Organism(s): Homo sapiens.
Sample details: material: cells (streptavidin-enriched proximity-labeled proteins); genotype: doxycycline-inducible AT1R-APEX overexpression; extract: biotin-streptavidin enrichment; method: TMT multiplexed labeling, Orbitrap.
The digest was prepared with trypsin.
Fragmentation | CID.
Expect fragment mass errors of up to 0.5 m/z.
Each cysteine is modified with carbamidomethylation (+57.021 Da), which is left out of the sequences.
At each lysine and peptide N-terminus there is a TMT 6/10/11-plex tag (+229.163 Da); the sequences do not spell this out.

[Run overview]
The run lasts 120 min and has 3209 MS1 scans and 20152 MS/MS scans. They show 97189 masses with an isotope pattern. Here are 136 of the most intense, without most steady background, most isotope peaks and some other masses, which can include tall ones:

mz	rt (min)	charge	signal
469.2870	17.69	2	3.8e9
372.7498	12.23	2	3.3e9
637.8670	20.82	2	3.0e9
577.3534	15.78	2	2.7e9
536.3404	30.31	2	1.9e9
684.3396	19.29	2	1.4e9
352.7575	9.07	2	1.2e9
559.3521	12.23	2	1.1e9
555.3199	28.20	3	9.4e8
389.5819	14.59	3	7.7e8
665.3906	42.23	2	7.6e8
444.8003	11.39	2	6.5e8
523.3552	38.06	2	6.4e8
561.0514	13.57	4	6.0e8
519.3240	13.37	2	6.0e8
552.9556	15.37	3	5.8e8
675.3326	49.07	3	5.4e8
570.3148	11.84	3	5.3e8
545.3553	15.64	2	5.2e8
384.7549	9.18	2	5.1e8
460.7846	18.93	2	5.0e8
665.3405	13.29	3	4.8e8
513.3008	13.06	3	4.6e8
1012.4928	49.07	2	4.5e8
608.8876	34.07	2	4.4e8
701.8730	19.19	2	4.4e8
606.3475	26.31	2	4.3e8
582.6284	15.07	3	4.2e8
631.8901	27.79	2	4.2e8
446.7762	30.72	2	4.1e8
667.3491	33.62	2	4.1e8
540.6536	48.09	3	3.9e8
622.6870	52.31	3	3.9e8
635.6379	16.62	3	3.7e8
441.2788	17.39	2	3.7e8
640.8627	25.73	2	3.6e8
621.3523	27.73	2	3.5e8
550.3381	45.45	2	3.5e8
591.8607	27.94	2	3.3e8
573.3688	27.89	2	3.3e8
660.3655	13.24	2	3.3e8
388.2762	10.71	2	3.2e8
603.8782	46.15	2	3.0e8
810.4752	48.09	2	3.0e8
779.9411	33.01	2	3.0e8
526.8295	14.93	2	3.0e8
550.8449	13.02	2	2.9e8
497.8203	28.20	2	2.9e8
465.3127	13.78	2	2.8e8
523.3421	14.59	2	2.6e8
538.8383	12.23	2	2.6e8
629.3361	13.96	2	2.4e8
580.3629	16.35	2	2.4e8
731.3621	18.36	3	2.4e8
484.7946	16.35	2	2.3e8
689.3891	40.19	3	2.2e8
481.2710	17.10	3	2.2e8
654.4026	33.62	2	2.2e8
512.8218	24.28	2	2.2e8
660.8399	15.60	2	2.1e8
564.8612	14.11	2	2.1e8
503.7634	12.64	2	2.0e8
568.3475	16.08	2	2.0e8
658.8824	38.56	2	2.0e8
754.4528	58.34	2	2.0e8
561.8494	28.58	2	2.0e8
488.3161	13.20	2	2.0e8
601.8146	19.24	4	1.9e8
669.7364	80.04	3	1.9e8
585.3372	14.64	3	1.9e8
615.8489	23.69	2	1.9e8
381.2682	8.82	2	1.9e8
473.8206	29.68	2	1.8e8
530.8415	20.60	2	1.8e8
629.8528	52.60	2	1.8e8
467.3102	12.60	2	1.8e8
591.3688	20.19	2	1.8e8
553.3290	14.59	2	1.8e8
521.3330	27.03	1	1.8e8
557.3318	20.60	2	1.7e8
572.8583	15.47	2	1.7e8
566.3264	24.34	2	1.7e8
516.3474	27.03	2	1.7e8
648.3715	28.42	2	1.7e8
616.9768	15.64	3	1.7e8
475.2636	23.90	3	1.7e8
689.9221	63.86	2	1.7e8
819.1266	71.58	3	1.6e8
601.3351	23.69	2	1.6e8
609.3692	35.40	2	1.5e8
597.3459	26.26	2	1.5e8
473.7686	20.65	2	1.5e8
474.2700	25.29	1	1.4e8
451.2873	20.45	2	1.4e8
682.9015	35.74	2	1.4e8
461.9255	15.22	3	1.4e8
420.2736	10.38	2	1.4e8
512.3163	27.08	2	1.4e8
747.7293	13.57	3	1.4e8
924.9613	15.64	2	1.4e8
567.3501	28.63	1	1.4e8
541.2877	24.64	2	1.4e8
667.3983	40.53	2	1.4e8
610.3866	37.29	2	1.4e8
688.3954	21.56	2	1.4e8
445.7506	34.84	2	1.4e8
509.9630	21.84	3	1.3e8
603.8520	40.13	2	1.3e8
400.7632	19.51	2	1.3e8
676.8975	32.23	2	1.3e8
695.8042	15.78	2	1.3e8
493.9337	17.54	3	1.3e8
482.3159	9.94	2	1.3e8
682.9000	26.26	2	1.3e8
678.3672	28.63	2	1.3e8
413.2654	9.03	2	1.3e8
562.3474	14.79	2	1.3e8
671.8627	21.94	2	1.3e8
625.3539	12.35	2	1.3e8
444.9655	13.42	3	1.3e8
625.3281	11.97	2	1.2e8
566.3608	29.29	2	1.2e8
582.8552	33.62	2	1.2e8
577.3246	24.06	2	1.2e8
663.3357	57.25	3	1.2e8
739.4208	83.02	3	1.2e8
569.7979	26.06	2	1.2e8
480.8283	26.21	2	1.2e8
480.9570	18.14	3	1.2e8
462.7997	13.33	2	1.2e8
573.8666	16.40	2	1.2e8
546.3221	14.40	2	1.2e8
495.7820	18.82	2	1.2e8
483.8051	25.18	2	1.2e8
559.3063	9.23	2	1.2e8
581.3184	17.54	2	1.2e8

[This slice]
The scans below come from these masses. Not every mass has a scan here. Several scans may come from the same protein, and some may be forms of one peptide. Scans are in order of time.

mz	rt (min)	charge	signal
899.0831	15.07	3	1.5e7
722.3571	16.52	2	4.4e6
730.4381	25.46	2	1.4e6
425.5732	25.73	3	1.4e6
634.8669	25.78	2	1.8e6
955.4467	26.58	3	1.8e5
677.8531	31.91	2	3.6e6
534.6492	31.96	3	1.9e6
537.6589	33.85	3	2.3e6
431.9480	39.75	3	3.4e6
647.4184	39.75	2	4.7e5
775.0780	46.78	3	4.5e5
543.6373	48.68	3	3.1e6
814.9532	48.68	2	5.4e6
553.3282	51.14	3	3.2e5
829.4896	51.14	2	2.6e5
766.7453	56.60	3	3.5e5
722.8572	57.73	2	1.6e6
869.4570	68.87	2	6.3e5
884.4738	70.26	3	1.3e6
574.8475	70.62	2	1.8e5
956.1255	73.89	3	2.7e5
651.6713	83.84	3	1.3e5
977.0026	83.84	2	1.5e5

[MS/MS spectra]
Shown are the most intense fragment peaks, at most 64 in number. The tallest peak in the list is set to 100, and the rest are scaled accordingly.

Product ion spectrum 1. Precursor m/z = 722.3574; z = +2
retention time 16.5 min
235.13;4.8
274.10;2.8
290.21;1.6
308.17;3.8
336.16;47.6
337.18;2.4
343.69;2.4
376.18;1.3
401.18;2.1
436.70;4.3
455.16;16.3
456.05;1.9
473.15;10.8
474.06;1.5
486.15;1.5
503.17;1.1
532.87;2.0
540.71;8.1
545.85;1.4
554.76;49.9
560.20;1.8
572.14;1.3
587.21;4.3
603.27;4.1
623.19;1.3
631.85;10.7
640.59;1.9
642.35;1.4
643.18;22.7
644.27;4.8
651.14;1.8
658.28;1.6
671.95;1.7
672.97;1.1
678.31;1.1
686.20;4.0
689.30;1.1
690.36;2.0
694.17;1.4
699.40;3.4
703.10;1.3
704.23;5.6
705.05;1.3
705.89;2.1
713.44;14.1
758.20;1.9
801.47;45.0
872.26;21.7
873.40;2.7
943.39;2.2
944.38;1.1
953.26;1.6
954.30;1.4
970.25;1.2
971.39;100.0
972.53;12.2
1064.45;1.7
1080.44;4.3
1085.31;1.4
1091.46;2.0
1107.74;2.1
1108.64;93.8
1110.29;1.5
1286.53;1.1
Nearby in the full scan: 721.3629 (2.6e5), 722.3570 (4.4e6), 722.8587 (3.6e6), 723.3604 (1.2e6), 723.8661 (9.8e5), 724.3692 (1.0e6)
Annotation:
336.16 → y3 +PGY
643.18 → y6 +AVH
971.39 → y9 +NVD
587.21 → b3 +ENN
686.20 → b4 +V
801.47 → b5 +D
872.26 → b6 +A
1108.64 → b8 +VH
554.76 → b8++
603.27 → b9++ +P
631.85 → b10++ +G
943.39 → a7
1080.44 → a8
455.16 → b2-H2O or y4-H2O
473.15 → y4 or b2
713.44 → p-H2O++
644.27 → y6 isotope
873.40 → b6 isotope
972.53 → y9 isotope
Interpretation: ENNVDAVHPGY (firm)

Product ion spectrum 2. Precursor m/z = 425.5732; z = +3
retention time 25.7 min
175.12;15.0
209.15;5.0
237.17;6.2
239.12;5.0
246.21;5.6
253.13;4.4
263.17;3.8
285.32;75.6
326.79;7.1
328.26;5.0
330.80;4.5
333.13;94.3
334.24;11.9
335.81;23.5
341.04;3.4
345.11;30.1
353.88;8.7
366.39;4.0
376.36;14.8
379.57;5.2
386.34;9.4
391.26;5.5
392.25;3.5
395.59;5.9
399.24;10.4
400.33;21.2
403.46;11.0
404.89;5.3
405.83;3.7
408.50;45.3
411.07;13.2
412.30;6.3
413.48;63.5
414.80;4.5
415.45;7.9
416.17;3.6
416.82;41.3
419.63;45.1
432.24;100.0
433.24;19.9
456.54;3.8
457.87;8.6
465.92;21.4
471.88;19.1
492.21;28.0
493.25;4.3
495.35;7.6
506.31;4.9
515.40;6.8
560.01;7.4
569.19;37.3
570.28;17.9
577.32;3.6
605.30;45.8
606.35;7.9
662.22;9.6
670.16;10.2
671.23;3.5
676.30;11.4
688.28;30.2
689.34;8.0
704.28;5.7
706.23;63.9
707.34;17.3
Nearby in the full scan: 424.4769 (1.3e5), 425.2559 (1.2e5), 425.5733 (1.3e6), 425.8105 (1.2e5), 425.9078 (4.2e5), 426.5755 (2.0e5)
Annotation:
175.12 → y1 +R
246.21 → y2 +A
333.13 → y3 +S
432.24 → y4 +V
569.19 → y5 +H
285.32 → y5++
335.81 → y6++ +T
465.92 → y8++ +FL
345.11 → b1 +D
492.21 → b2 +F
605.30 → b3 +L
706.23 → b4 +T
353.88 → b4++
471.88 → b6++ +HV
515.40 → b7++ +S
577.32 → a3
419.63 → p-H2O+++
433.24 → y4 isotope
493.25 → b2 isotope
570.28 → y5 isotope
606.35 → b3 isotope
707.34 → b4 isotope
Interpretation: DFLTHVSAR (firm)

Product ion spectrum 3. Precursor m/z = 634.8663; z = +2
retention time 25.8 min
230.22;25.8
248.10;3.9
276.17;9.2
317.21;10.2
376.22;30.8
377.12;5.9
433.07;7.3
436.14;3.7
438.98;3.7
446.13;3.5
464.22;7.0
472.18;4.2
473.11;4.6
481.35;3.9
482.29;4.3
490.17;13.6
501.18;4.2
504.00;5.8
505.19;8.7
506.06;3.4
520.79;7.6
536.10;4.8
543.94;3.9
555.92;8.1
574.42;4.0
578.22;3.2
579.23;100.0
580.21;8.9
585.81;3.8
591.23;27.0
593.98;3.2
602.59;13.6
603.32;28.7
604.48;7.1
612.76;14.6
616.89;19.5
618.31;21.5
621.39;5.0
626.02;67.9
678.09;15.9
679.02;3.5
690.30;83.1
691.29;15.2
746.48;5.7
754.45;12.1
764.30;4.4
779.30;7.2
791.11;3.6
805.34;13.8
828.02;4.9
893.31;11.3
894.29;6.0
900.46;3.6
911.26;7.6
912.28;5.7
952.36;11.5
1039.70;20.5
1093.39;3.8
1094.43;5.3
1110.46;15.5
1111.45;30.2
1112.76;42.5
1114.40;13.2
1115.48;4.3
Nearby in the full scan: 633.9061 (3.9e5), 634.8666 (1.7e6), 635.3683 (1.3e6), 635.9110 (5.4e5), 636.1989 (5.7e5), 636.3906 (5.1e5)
Annotation:
376.22 → y1 +K
490.17 → y2 +N
591.23 → y3 +T
690.30 → y4 +V
805.34 → y5 +D
952.36 → y6 +F
317.21 → b1 +S
464.22 → b2 +F
579.23 → b3 +D
779.30 → b5 +VT
893.31 → b6 +N
472.18 → y2-H2O
473.11 → y2-NH3
446.13 → b2-H2O
436.14 → a2
626.02 → p-H2O++
377.12 → y1 isotope
580.21 → b3 isotope
691.29 → y4 isotope
894.29 → b6 isotope
Interpretation: SFDVTNK (firm)

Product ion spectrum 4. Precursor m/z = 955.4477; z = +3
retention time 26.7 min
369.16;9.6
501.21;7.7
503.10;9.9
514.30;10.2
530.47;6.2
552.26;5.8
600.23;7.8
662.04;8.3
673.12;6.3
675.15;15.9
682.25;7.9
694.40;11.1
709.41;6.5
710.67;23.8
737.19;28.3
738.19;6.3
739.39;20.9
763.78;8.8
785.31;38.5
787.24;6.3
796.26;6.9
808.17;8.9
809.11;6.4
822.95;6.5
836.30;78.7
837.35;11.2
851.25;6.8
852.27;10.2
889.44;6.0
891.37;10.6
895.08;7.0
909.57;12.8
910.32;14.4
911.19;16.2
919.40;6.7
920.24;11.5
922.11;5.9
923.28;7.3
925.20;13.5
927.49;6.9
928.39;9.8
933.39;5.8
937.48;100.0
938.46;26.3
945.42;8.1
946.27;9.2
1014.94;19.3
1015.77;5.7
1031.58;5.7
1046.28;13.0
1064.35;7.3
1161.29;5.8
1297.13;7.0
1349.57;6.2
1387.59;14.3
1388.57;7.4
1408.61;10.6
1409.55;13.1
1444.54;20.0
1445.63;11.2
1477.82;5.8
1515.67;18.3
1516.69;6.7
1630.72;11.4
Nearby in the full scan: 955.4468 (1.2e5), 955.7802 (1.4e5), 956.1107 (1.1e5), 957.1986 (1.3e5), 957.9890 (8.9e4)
Annotation:
785.31 → y7
945.42 → y8 +C
1046.28 → y9 +T
1387.59 → y12 +PED
694.40 → y12++
1444.54 → y13 +G
1515.67 → y14 +A
1630.72 → y15 +D
1014.94 → y19++
1064.35 → y20++ +V
600.23 → b4
737.19 → b5 +H
369.16 → b5++
933.39 → b7 +VP
1349.57 → b11
675.15 → b11++
710.67 → b12++ +A
1477.82 → b13 +G
739.39 → b13++
852.27 → b15++ +PE
910.32 → b16++ +D
1297.13 → b23++
928.39 → y8-NH3
1031.58 → b18-H2O++
709.41 → a5
836.30 → b6 or y24+++
738.19 → b5 isotope
1388.57 → y12 isotope
1445.63 → y13 isotope
1516.69 → y14 isotope
Interpretation: ESPGHVPSTLDAGPEDTCPSAEEPR (firm)

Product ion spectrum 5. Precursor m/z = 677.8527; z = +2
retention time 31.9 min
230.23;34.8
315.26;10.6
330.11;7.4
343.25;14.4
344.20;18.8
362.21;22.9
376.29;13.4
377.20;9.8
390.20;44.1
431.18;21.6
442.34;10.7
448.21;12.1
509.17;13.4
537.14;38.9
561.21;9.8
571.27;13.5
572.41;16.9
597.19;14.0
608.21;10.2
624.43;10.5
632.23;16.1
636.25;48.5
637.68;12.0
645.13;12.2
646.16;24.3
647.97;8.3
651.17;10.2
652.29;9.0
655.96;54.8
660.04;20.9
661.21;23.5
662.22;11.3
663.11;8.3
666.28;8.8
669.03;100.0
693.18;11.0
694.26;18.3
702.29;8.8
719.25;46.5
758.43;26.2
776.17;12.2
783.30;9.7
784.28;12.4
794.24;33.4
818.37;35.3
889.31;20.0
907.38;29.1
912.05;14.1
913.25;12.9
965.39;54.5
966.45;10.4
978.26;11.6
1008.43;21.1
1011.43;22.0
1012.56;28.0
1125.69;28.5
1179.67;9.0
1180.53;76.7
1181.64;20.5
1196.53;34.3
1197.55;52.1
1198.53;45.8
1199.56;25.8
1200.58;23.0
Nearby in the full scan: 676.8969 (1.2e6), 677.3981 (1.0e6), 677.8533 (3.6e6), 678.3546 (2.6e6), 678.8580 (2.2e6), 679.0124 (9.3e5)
Annotation:
448.21 → y4
561.21 → y5 +I
662.22 → y6 +T
719.25 → y7 +G
818.37 → y8 +V
965.39 → y9 +F
390.20 → b1 +C
537.14 → b2 +F
636.25 → b3 +V
693.18 → b4 +G
794.24 → b5 +T
907.38 → b6 +I
1008.43 → b7 +T
1180.53 → b9 +GD
330.11 → y3-NH3
702.29 → y7-NH3
889.31 → b6-H2O
509.17 → a2
608.21 → a3
669.03 → p-H2O++
966.45 → y9 isotope
1181.64 → b9 isotope
Interpretation: CFVGTITGDR (firm)

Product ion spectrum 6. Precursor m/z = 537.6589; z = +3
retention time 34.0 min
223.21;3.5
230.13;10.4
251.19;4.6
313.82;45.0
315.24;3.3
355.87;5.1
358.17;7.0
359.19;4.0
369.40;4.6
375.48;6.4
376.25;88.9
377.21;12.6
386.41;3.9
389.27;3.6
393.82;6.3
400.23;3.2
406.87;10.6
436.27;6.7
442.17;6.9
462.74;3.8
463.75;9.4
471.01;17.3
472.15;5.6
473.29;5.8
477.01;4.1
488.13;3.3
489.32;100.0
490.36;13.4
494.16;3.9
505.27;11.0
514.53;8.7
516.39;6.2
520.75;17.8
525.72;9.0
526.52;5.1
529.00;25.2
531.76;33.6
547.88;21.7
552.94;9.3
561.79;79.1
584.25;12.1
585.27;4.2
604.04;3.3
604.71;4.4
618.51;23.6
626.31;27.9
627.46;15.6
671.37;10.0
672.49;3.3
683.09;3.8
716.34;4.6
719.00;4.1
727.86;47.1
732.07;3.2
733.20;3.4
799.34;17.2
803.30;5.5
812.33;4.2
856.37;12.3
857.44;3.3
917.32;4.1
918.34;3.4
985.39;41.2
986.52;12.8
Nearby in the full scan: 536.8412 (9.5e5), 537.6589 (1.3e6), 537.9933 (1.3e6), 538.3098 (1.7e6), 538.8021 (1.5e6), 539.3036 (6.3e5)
Annotation:
376.25 → y1 +K
489.32 → y2 +L
626.31 → y3 +H
313.82 → y3++
812.33 → y5 +GE
406.87 → y5++
442.17 → y6++ +A
514.53 → y8++ +SG
584.25 → b3 +QLL
671.37 → b4 +S
799.34 → b6 +GA
400.23 → b6++
856.37 → b7 +G
985.39 → b8 +E
561.79 → b9++ +H
505.27 → y8-H2O++
471.01 → y7++ or b2
618.51 → b10++ or y10-H2O++
531.76 → p-H2O+++
377.21 → y1 isotope
490.36 → y2 isotope
585.27 → b3 isotope
672.49 → b4 isotope
857.44 → b7 isotope
986.52 → b8 isotope
Interpretation: QLLSGAGEHLK (firm)

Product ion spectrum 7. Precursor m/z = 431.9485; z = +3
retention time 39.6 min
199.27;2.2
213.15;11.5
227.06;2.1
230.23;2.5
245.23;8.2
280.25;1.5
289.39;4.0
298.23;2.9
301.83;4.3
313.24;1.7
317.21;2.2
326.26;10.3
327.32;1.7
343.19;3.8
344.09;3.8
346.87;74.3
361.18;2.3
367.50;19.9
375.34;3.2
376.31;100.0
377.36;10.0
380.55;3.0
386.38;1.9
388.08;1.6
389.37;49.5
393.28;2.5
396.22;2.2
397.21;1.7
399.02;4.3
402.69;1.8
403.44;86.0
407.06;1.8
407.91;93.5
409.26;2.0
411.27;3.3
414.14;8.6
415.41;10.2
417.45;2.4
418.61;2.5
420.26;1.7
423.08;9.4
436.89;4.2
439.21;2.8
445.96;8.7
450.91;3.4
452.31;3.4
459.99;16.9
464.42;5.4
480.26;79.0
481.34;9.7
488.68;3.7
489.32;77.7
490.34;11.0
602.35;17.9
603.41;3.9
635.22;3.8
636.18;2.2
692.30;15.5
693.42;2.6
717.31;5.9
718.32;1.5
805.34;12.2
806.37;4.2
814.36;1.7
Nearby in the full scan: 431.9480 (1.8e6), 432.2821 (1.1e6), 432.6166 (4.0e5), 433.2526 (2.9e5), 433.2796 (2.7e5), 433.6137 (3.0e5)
Annotation:
376.31 → y1 +K
489.32 → y2 +I
245.23 → y2++
602.35 → y3 +I
717.31 → y4 +D
407.91 → y5++ +P
464.42 → y6++ +I
480.26 → b2 +HI
692.30 → b4 +PD
346.87 → b4++
805.34 → b5 +I
403.44 → b5++
459.99 → b6++ +I
452.31 → a2
377.36 → y1 isotope
481.34 → b2 isotope
490.34 → y2 isotope
603.41 → y3 isotope
693.42 → b4 isotope
718.32 → y4 isotope
806.37 → b5 isotope
Interpretation: HIPDIIK (firm)

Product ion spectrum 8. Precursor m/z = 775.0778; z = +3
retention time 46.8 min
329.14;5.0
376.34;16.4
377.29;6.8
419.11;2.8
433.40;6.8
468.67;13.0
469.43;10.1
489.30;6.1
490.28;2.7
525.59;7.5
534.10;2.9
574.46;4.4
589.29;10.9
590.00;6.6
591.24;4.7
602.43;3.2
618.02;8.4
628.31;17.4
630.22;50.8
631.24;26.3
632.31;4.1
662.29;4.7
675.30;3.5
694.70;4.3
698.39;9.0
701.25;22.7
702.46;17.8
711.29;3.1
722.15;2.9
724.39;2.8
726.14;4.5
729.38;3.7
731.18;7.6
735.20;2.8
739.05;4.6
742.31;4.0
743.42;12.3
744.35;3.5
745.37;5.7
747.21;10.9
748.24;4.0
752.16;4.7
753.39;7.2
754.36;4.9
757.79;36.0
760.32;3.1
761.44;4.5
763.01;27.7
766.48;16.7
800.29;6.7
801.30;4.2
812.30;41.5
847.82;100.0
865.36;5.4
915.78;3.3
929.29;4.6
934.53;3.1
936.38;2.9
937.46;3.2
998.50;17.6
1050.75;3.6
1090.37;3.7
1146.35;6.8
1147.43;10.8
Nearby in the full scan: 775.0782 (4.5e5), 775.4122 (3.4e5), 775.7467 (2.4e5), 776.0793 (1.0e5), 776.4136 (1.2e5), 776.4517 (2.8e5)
Annotation:
329.14 → y3 +GPR
630.22 → y6 +PGF
701.25 → y7 +A
800.29 → y8 +V
929.29 → y9 +E
1146.35 → y11 +GC
865.36 → b6
936.38 → b7 +A
468.67 → b7++
589.29 → b9++ +LQ
618.02 → b10++ +G
812.30 → b13++ +CEV
847.82 → b14++ +A
998.50 → b17++ +PGF
631.24 → y6 isotope
801.30 → y8 isotope
Interpretation: THVNAIALQGCEVAPGFGPR (firm)

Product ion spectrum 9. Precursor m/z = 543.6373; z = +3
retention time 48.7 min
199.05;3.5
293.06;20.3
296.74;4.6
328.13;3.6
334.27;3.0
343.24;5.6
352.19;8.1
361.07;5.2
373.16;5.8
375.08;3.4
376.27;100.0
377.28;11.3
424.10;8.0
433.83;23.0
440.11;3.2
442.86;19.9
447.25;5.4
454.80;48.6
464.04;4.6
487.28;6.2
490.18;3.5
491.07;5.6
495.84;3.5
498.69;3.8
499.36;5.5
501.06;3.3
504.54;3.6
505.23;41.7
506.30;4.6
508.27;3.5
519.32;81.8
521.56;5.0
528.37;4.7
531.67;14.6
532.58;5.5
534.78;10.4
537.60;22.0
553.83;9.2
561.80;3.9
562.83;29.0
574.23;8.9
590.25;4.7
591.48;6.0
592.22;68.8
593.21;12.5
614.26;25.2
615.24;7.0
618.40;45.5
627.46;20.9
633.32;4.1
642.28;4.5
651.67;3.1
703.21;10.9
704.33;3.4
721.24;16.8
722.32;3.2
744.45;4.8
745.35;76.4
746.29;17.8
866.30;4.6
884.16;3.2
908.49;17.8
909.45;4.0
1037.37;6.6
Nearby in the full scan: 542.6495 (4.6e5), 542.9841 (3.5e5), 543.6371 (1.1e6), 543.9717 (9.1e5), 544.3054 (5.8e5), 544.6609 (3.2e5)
Annotation:
376.27 → y1 +K
505.23 → y2 +E
592.22 → y3 +S
721.24 → y4 +E
442.86 → y5++ +Y
508.27 → y6++ +M
614.26 → b4
745.35 → b5 +M
373.16 → b5++
908.49 → b6 +Y
454.80 → b6++
1037.37 → b7 +E
519.32 → b7++
562.83 → b8++ +S
627.46 → b9++ +E
487.28 → y2-H2O
574.23 → y3-H2O
703.21 → y4-H2O
433.83 → y5-H2O++
553.83 → b8-H2O++
618.40 → b9-H2O++
537.60 → p-H2O+++
377.28 → y1 isotope
506.30 → y2 isotope
593.21 → y3 isotope
615.24 → b4 isotope
722.32 → y4 isotope
746.29 → b5 isotope
909.45 → b6 isotope
Interpretation: SLALMYESEK (firm)

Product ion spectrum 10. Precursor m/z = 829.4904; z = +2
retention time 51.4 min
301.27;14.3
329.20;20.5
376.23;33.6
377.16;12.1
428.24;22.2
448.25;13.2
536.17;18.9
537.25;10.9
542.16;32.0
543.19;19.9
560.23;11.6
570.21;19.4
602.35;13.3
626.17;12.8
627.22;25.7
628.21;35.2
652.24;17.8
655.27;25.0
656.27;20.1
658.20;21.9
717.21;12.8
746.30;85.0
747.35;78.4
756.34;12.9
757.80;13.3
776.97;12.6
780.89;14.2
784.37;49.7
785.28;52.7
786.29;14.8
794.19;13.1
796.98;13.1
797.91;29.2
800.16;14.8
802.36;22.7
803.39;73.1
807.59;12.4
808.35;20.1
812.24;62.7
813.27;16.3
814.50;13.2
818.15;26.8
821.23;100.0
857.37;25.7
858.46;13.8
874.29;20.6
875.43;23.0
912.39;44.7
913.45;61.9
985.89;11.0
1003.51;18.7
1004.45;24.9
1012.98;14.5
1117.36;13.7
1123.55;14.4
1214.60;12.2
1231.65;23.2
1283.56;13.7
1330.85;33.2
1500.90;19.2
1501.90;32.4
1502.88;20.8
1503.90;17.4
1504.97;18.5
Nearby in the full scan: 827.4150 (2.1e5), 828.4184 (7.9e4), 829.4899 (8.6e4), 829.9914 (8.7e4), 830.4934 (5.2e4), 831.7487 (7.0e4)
Annotation:
376.23 → y1 +K
536.17 → y2 +C
746.30 → y4 +PL
874.29 → y5 +Q
1003.51 → y6 +E
329.20 → b1 +V
428.24 → b2 +V
542.16 → b3 +N
655.27 → b4 +L
784.37 → b5 +E
912.39 → b6 +Q
857.37 → y5-NH3
627.22 → a4
756.34 → a5
821.23 → p-NH3++
377.16 → y1 isotope
858.46 → y5-NH3 isotope
Interpretation: VVNLEQPLCK (firm)

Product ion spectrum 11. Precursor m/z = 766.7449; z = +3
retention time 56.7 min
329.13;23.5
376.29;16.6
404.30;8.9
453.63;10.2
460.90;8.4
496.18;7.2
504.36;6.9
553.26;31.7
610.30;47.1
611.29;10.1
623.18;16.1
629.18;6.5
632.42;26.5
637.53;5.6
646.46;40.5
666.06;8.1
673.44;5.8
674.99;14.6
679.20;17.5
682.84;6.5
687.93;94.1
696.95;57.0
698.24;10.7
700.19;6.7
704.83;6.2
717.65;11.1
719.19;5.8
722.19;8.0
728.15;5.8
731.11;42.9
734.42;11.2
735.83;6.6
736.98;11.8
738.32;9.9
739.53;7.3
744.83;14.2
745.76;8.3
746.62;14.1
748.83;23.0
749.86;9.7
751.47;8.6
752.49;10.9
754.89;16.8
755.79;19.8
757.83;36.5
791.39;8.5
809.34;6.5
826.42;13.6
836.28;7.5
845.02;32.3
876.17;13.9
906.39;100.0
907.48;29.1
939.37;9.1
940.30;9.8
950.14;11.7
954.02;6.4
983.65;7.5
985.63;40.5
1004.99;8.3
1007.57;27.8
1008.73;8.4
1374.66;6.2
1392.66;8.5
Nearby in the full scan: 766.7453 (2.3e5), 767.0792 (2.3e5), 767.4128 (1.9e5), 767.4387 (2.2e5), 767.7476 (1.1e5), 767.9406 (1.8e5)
Annotation:
329.13 → y3 +PGR
610.30 → y6 +PLA
738.32 → y7 +Q
809.34 → y8 +A
906.39 → y9 +P
453.63 → y9++
1007.57 → y10 +T
504.36 → y10++
746.62 → y14++
404.30 → b5++
460.90 → b6++ +L
553.26 → b8++ +AN
646.46 → b9++ +W
1392.66 → b10 +T
696.95 → b10++
845.02 → b13++ +PAQ
950.14 → b15++ +PL
985.63 → b16++ +A
791.39 → y8-H2O
1374.66 → b10-H2O
687.93 → b10-H2O++
611.29 → y6 isotope
907.48 → y9 isotope
1008.73 → y10 isotope
Interpretation: PIDHDLANWTPAQPLAPGR (firm)

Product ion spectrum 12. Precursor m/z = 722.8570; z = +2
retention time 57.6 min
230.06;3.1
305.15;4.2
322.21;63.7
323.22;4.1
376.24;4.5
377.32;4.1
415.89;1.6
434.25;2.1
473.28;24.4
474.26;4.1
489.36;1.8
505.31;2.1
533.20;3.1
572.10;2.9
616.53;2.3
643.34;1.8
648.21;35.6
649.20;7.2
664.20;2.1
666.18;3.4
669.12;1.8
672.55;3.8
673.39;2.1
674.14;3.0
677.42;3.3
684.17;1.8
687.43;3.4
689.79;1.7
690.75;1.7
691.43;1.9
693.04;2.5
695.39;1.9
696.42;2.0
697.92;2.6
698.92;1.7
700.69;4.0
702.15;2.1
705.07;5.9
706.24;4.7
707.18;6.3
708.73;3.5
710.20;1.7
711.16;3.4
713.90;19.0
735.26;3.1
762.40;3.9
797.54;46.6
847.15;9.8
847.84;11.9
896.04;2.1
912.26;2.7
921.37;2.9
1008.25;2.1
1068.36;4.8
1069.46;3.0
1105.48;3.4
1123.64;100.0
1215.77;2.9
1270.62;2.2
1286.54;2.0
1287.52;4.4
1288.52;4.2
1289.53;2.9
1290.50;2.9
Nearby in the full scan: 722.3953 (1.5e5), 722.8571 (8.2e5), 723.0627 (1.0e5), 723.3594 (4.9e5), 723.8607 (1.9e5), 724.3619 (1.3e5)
Annotation:
322.21 → y2 +FR
797.54 → y6
434.25 → b2 +FG
533.20 → b3 +V
648.21 → b4 +D
735.26 → b5 +S
921.37 → b6 +W
1123.64 → b8 +SD
1270.62 → b9 +F
305.15 → y2-NH3
1105.48 → b8-H2O
505.31 → a3
713.90 → p-H2O++
649.20 → b4 isotope
Interpretation: FGVDSWSDFR (firm)

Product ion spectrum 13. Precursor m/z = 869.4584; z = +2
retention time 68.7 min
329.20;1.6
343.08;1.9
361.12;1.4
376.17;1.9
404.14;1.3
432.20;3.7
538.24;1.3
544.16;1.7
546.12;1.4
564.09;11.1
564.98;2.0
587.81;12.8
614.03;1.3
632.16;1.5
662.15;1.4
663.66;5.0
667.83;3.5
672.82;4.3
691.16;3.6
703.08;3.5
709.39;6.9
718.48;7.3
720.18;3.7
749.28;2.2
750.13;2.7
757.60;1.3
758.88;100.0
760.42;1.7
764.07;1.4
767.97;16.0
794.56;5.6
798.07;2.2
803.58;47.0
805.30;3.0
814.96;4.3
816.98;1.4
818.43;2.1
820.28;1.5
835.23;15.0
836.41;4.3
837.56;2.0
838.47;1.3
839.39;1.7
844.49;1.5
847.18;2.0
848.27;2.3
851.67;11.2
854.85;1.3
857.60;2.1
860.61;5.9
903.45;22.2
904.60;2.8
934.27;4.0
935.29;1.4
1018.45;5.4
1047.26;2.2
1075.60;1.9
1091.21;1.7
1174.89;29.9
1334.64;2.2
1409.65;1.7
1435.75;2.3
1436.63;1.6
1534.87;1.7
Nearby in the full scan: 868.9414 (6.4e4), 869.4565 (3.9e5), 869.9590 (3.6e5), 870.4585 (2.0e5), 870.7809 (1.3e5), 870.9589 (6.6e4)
Annotation:
404.14 → y4
564.09 → y5 +C
720.18 → y7 +GV
835.23 → y8 +D
934.27 → y9 +V
1047.26 → y10 +L
691.16 → b4
903.45 → b6 +LV
1018.45 → b7 +D
1334.64 → b10 +GVC
1435.75 → b11 +T
564.98 → y5 isotope
836.41 → y8 isotope
904.60 → b6 isotope
935.29 → y9 isotope
1436.63 → b11 isotope
Interpretation: VSQFLVDGVCTVAN (firm)

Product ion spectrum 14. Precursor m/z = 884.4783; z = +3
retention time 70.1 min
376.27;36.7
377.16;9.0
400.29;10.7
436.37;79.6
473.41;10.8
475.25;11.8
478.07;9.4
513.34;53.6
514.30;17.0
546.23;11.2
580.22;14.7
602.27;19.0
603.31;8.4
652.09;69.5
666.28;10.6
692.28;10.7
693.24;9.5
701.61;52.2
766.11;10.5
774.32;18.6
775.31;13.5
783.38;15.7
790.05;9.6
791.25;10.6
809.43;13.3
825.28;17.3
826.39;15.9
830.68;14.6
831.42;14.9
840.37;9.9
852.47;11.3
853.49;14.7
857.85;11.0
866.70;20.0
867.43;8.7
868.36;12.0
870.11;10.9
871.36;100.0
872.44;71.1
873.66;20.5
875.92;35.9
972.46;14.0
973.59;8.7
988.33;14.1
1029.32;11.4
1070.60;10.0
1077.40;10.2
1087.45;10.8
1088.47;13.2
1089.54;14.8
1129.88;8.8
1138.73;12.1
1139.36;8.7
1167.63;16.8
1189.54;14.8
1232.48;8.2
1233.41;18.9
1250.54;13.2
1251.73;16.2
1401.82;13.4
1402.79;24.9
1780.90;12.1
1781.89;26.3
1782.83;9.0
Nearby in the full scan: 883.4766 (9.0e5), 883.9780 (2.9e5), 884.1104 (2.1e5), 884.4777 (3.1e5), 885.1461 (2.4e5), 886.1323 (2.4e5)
Annotation:
376.27 → y1 +K
475.25 → y2 +V
546.23 → y3 +A
774.32 → y5 +PM
871.36 → y6 +P
436.37 → y6++
972.46 → y7 +T
1087.45 → y8 +D
1250.54 → y9 +Y
400.29 → b2 +GL
513.34 → b3 +L
825.28 → b6 +PSQ
652.09 → b10++
1401.82 → b11 +V
701.61 → b11++
840.37 → b13++ +YD
1780.90 → b14 +T
1138.73 → b19++
1232.48 → y9-H2O
1233.41 → y9-NH3
692.28 → b11-H2O++
831.42 → b13-H2O++
988.33 → b7 or b16++
377.16 → y1 isotope
514.30 → b3 isotope
872.44 → y6 isotope
973.59 → y7 isotope
Interpretation: GLLPSQYGQEVYDTPPMAVK (firm)

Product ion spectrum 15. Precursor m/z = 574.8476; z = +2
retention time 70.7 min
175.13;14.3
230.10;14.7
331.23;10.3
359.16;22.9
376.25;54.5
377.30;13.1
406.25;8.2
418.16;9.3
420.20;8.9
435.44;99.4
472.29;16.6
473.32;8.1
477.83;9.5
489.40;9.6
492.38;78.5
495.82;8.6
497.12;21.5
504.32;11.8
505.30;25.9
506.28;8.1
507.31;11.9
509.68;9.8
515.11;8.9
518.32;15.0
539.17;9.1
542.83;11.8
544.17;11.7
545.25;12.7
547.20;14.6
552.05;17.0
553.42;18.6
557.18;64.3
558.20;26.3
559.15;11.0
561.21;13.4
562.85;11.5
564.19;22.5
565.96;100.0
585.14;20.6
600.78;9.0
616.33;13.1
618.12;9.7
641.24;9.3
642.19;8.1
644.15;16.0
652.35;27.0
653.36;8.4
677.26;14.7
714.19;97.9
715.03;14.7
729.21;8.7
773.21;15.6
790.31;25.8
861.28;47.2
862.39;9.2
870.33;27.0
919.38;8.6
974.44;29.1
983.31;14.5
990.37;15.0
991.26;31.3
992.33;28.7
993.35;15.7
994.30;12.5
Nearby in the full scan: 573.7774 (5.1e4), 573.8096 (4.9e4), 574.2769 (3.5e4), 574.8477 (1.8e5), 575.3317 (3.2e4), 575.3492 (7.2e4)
Annotation:
175.13 → y1 +R
435.44 → y3 +FL
564.19 → y4 +E
677.26 → y5 +L
790.31 → y6 +L
359.16 → b1 +E
472.29 → b2 +L
585.14 → b3 +L
714.19 → b4 +E
861.28 → b5 +F
974.44 → b6 +L
418.16 → y3-NH3
547.20 → y4-NH3
331.23 → a1
557.18 → a3
565.96 → p-H2O++
715.03 → b4 isotope
862.39 → b5 isotope
Interpretation: ELLEFLR (firm)

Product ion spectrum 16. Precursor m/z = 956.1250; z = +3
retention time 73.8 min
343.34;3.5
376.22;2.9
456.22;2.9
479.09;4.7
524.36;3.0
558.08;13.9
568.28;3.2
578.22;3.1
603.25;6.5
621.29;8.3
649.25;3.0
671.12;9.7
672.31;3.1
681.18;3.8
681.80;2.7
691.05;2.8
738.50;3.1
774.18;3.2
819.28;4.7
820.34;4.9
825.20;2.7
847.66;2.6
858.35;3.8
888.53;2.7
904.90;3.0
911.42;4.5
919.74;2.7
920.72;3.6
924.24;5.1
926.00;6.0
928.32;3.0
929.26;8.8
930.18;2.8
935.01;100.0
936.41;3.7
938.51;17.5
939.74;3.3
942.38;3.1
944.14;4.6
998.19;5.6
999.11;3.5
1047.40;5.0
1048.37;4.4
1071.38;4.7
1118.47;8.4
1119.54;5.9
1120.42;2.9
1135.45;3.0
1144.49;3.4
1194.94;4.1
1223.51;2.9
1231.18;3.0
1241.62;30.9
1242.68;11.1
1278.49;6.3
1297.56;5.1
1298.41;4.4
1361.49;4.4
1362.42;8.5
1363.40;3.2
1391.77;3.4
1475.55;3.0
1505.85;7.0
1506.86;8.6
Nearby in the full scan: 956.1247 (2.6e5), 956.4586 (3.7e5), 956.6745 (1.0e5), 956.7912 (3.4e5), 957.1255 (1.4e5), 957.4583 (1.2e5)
Annotation:
479.09 → y4
578.22 → y5 +V
998.19 → y8 +CM[Oxidation]L
1135.45 → y9 +H
1361.49 → y11 +PE
681.18 → y11++
1475.55 → y12 +N
456.22 → b2 +IL
603.25 → b3 +F
819.28 → b5 +TD
1047.40 → b7 +DI
1118.47 → b8 +A
1278.49 → b9 +C
935.01 → b14++
999.11 → y8 isotope
1119.54 → b8 isotope
Interpretation: ILFTDDIACINPEHCM[Oxidation]LVCGSR (firm)

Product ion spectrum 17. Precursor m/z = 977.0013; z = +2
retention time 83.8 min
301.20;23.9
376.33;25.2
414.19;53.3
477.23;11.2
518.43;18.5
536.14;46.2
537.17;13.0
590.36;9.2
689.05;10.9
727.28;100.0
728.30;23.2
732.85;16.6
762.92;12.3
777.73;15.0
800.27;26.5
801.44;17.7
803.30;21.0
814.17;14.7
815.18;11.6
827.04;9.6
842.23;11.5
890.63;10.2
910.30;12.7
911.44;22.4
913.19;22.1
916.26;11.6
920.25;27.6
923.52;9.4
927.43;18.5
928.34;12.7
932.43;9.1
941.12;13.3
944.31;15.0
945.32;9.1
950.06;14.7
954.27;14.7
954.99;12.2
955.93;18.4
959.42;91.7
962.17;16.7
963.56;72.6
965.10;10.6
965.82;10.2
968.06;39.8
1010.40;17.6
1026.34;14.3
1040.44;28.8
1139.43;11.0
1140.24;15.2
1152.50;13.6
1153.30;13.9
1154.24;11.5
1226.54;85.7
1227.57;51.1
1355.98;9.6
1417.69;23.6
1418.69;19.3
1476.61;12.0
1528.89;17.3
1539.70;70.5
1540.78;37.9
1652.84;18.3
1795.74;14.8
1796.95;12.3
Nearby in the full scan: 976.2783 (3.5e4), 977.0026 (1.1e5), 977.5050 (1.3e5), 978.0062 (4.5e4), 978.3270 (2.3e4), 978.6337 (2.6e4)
Annotation:
536.14 → y4
814.17 → y6 +YD
927.43 → y7 +I
1040.44 → y8 +L
1226.54 → y9 +W
1539.70 → y12 +PTD
1652.84 → y13 +L
827.04 → y13++
301.20 → b1 +A
414.19 → b2 +L
727.28 → b5 +PTD
1026.34 → b7 +WL
1139.43 → b8 +I
1417.69 → b10 +YD
910.30 → y7-NH3
968.06 → p-H2O++
537.17 → y4 isotope
728.30 → b5 isotope
928.34 → y7 isotope
1227.57 → y9 isotope
1418.69 → b10 isotope
1540.78 → y12 isotope
Interpretation: ALPTDWLIYDEMTR (firm)

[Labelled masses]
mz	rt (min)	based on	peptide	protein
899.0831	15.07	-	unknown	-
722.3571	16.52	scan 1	ENNVDAVHPGY	PC
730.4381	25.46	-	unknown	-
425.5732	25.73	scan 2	DFLTHVSAR	PFAS
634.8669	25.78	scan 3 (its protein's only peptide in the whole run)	SFDVTNK	ATP6V0A2 (or a close relative) (rests on one peptide)
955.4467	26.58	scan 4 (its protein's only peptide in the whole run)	ESPGHVPSTLDAGPEDTCPSAEEPR	PASK (rests on one peptide)
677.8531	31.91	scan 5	CFVGTITGDR	PFAS
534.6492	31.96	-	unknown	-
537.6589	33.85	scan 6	QLLSGAGEHLK	MYH10
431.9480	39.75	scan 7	HIPDIIK	PC
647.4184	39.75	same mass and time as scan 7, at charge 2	HIPDIIK	PC
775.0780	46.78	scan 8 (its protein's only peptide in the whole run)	THVNAIALQGCEVAPGFGPR	AFAP1L1 (rests on one peptide)
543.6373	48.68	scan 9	SLALMYESEK	SNAP29
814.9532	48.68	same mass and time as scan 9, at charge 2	SLALMYESEK	SNAP29
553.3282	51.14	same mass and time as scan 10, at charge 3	VVNLEQPLCK	PEAK1
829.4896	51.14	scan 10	VVNLEQPLCK	PEAK1
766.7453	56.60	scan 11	PIDHDLANWTPAQPLAPGR	BCAR1
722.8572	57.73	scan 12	FGVDSWSDFR	PEAK1
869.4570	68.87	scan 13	VSQFLVDGVCTVAN	SPART
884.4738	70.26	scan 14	GLLPSQYGQEVYDTPPMAVK	BCAR1
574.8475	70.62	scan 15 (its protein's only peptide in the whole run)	ELLEFLR	SNX22 (rests on one peptide)
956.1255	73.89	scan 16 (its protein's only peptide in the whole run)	ILFTDDIACINPEHCM[Oxidation]LVCGSR	SLC5A3 (rests on one peptide)
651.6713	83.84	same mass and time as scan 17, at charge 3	ALPTDWLIYDEMTR	YTHDC2
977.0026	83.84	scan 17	ALPTDWLIYDEMTR	YTHDC2

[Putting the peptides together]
- Scans 1 and 7: 2 peptides of Pyruvate carboxylase, mitochondrial (PC, P11498). These scans cover residues 98-104 and 108-118 of its 1178 residues.
- Scans 2 and 5: 2 peptides of Phosphoribosylformylglycinamidine synthase (PFAS, O15067). These scans cover residues 573-581 and 587-596 of its 1338 residues.
- Scans 10 and 12: 2 peptides of Inactive tyrosine-protein kinase PEAK1 (PEAK1, Q9H792). These scans cover residues 464-473 and 1319-1328 of its 1746 residues.
- Scans 11 and 14: 2 peptides of Breast cancer anti-estrogen resistance protein 1 (BCAR1, P56945). These scans cover residues 256-275 and 714-732 of its 870 residues.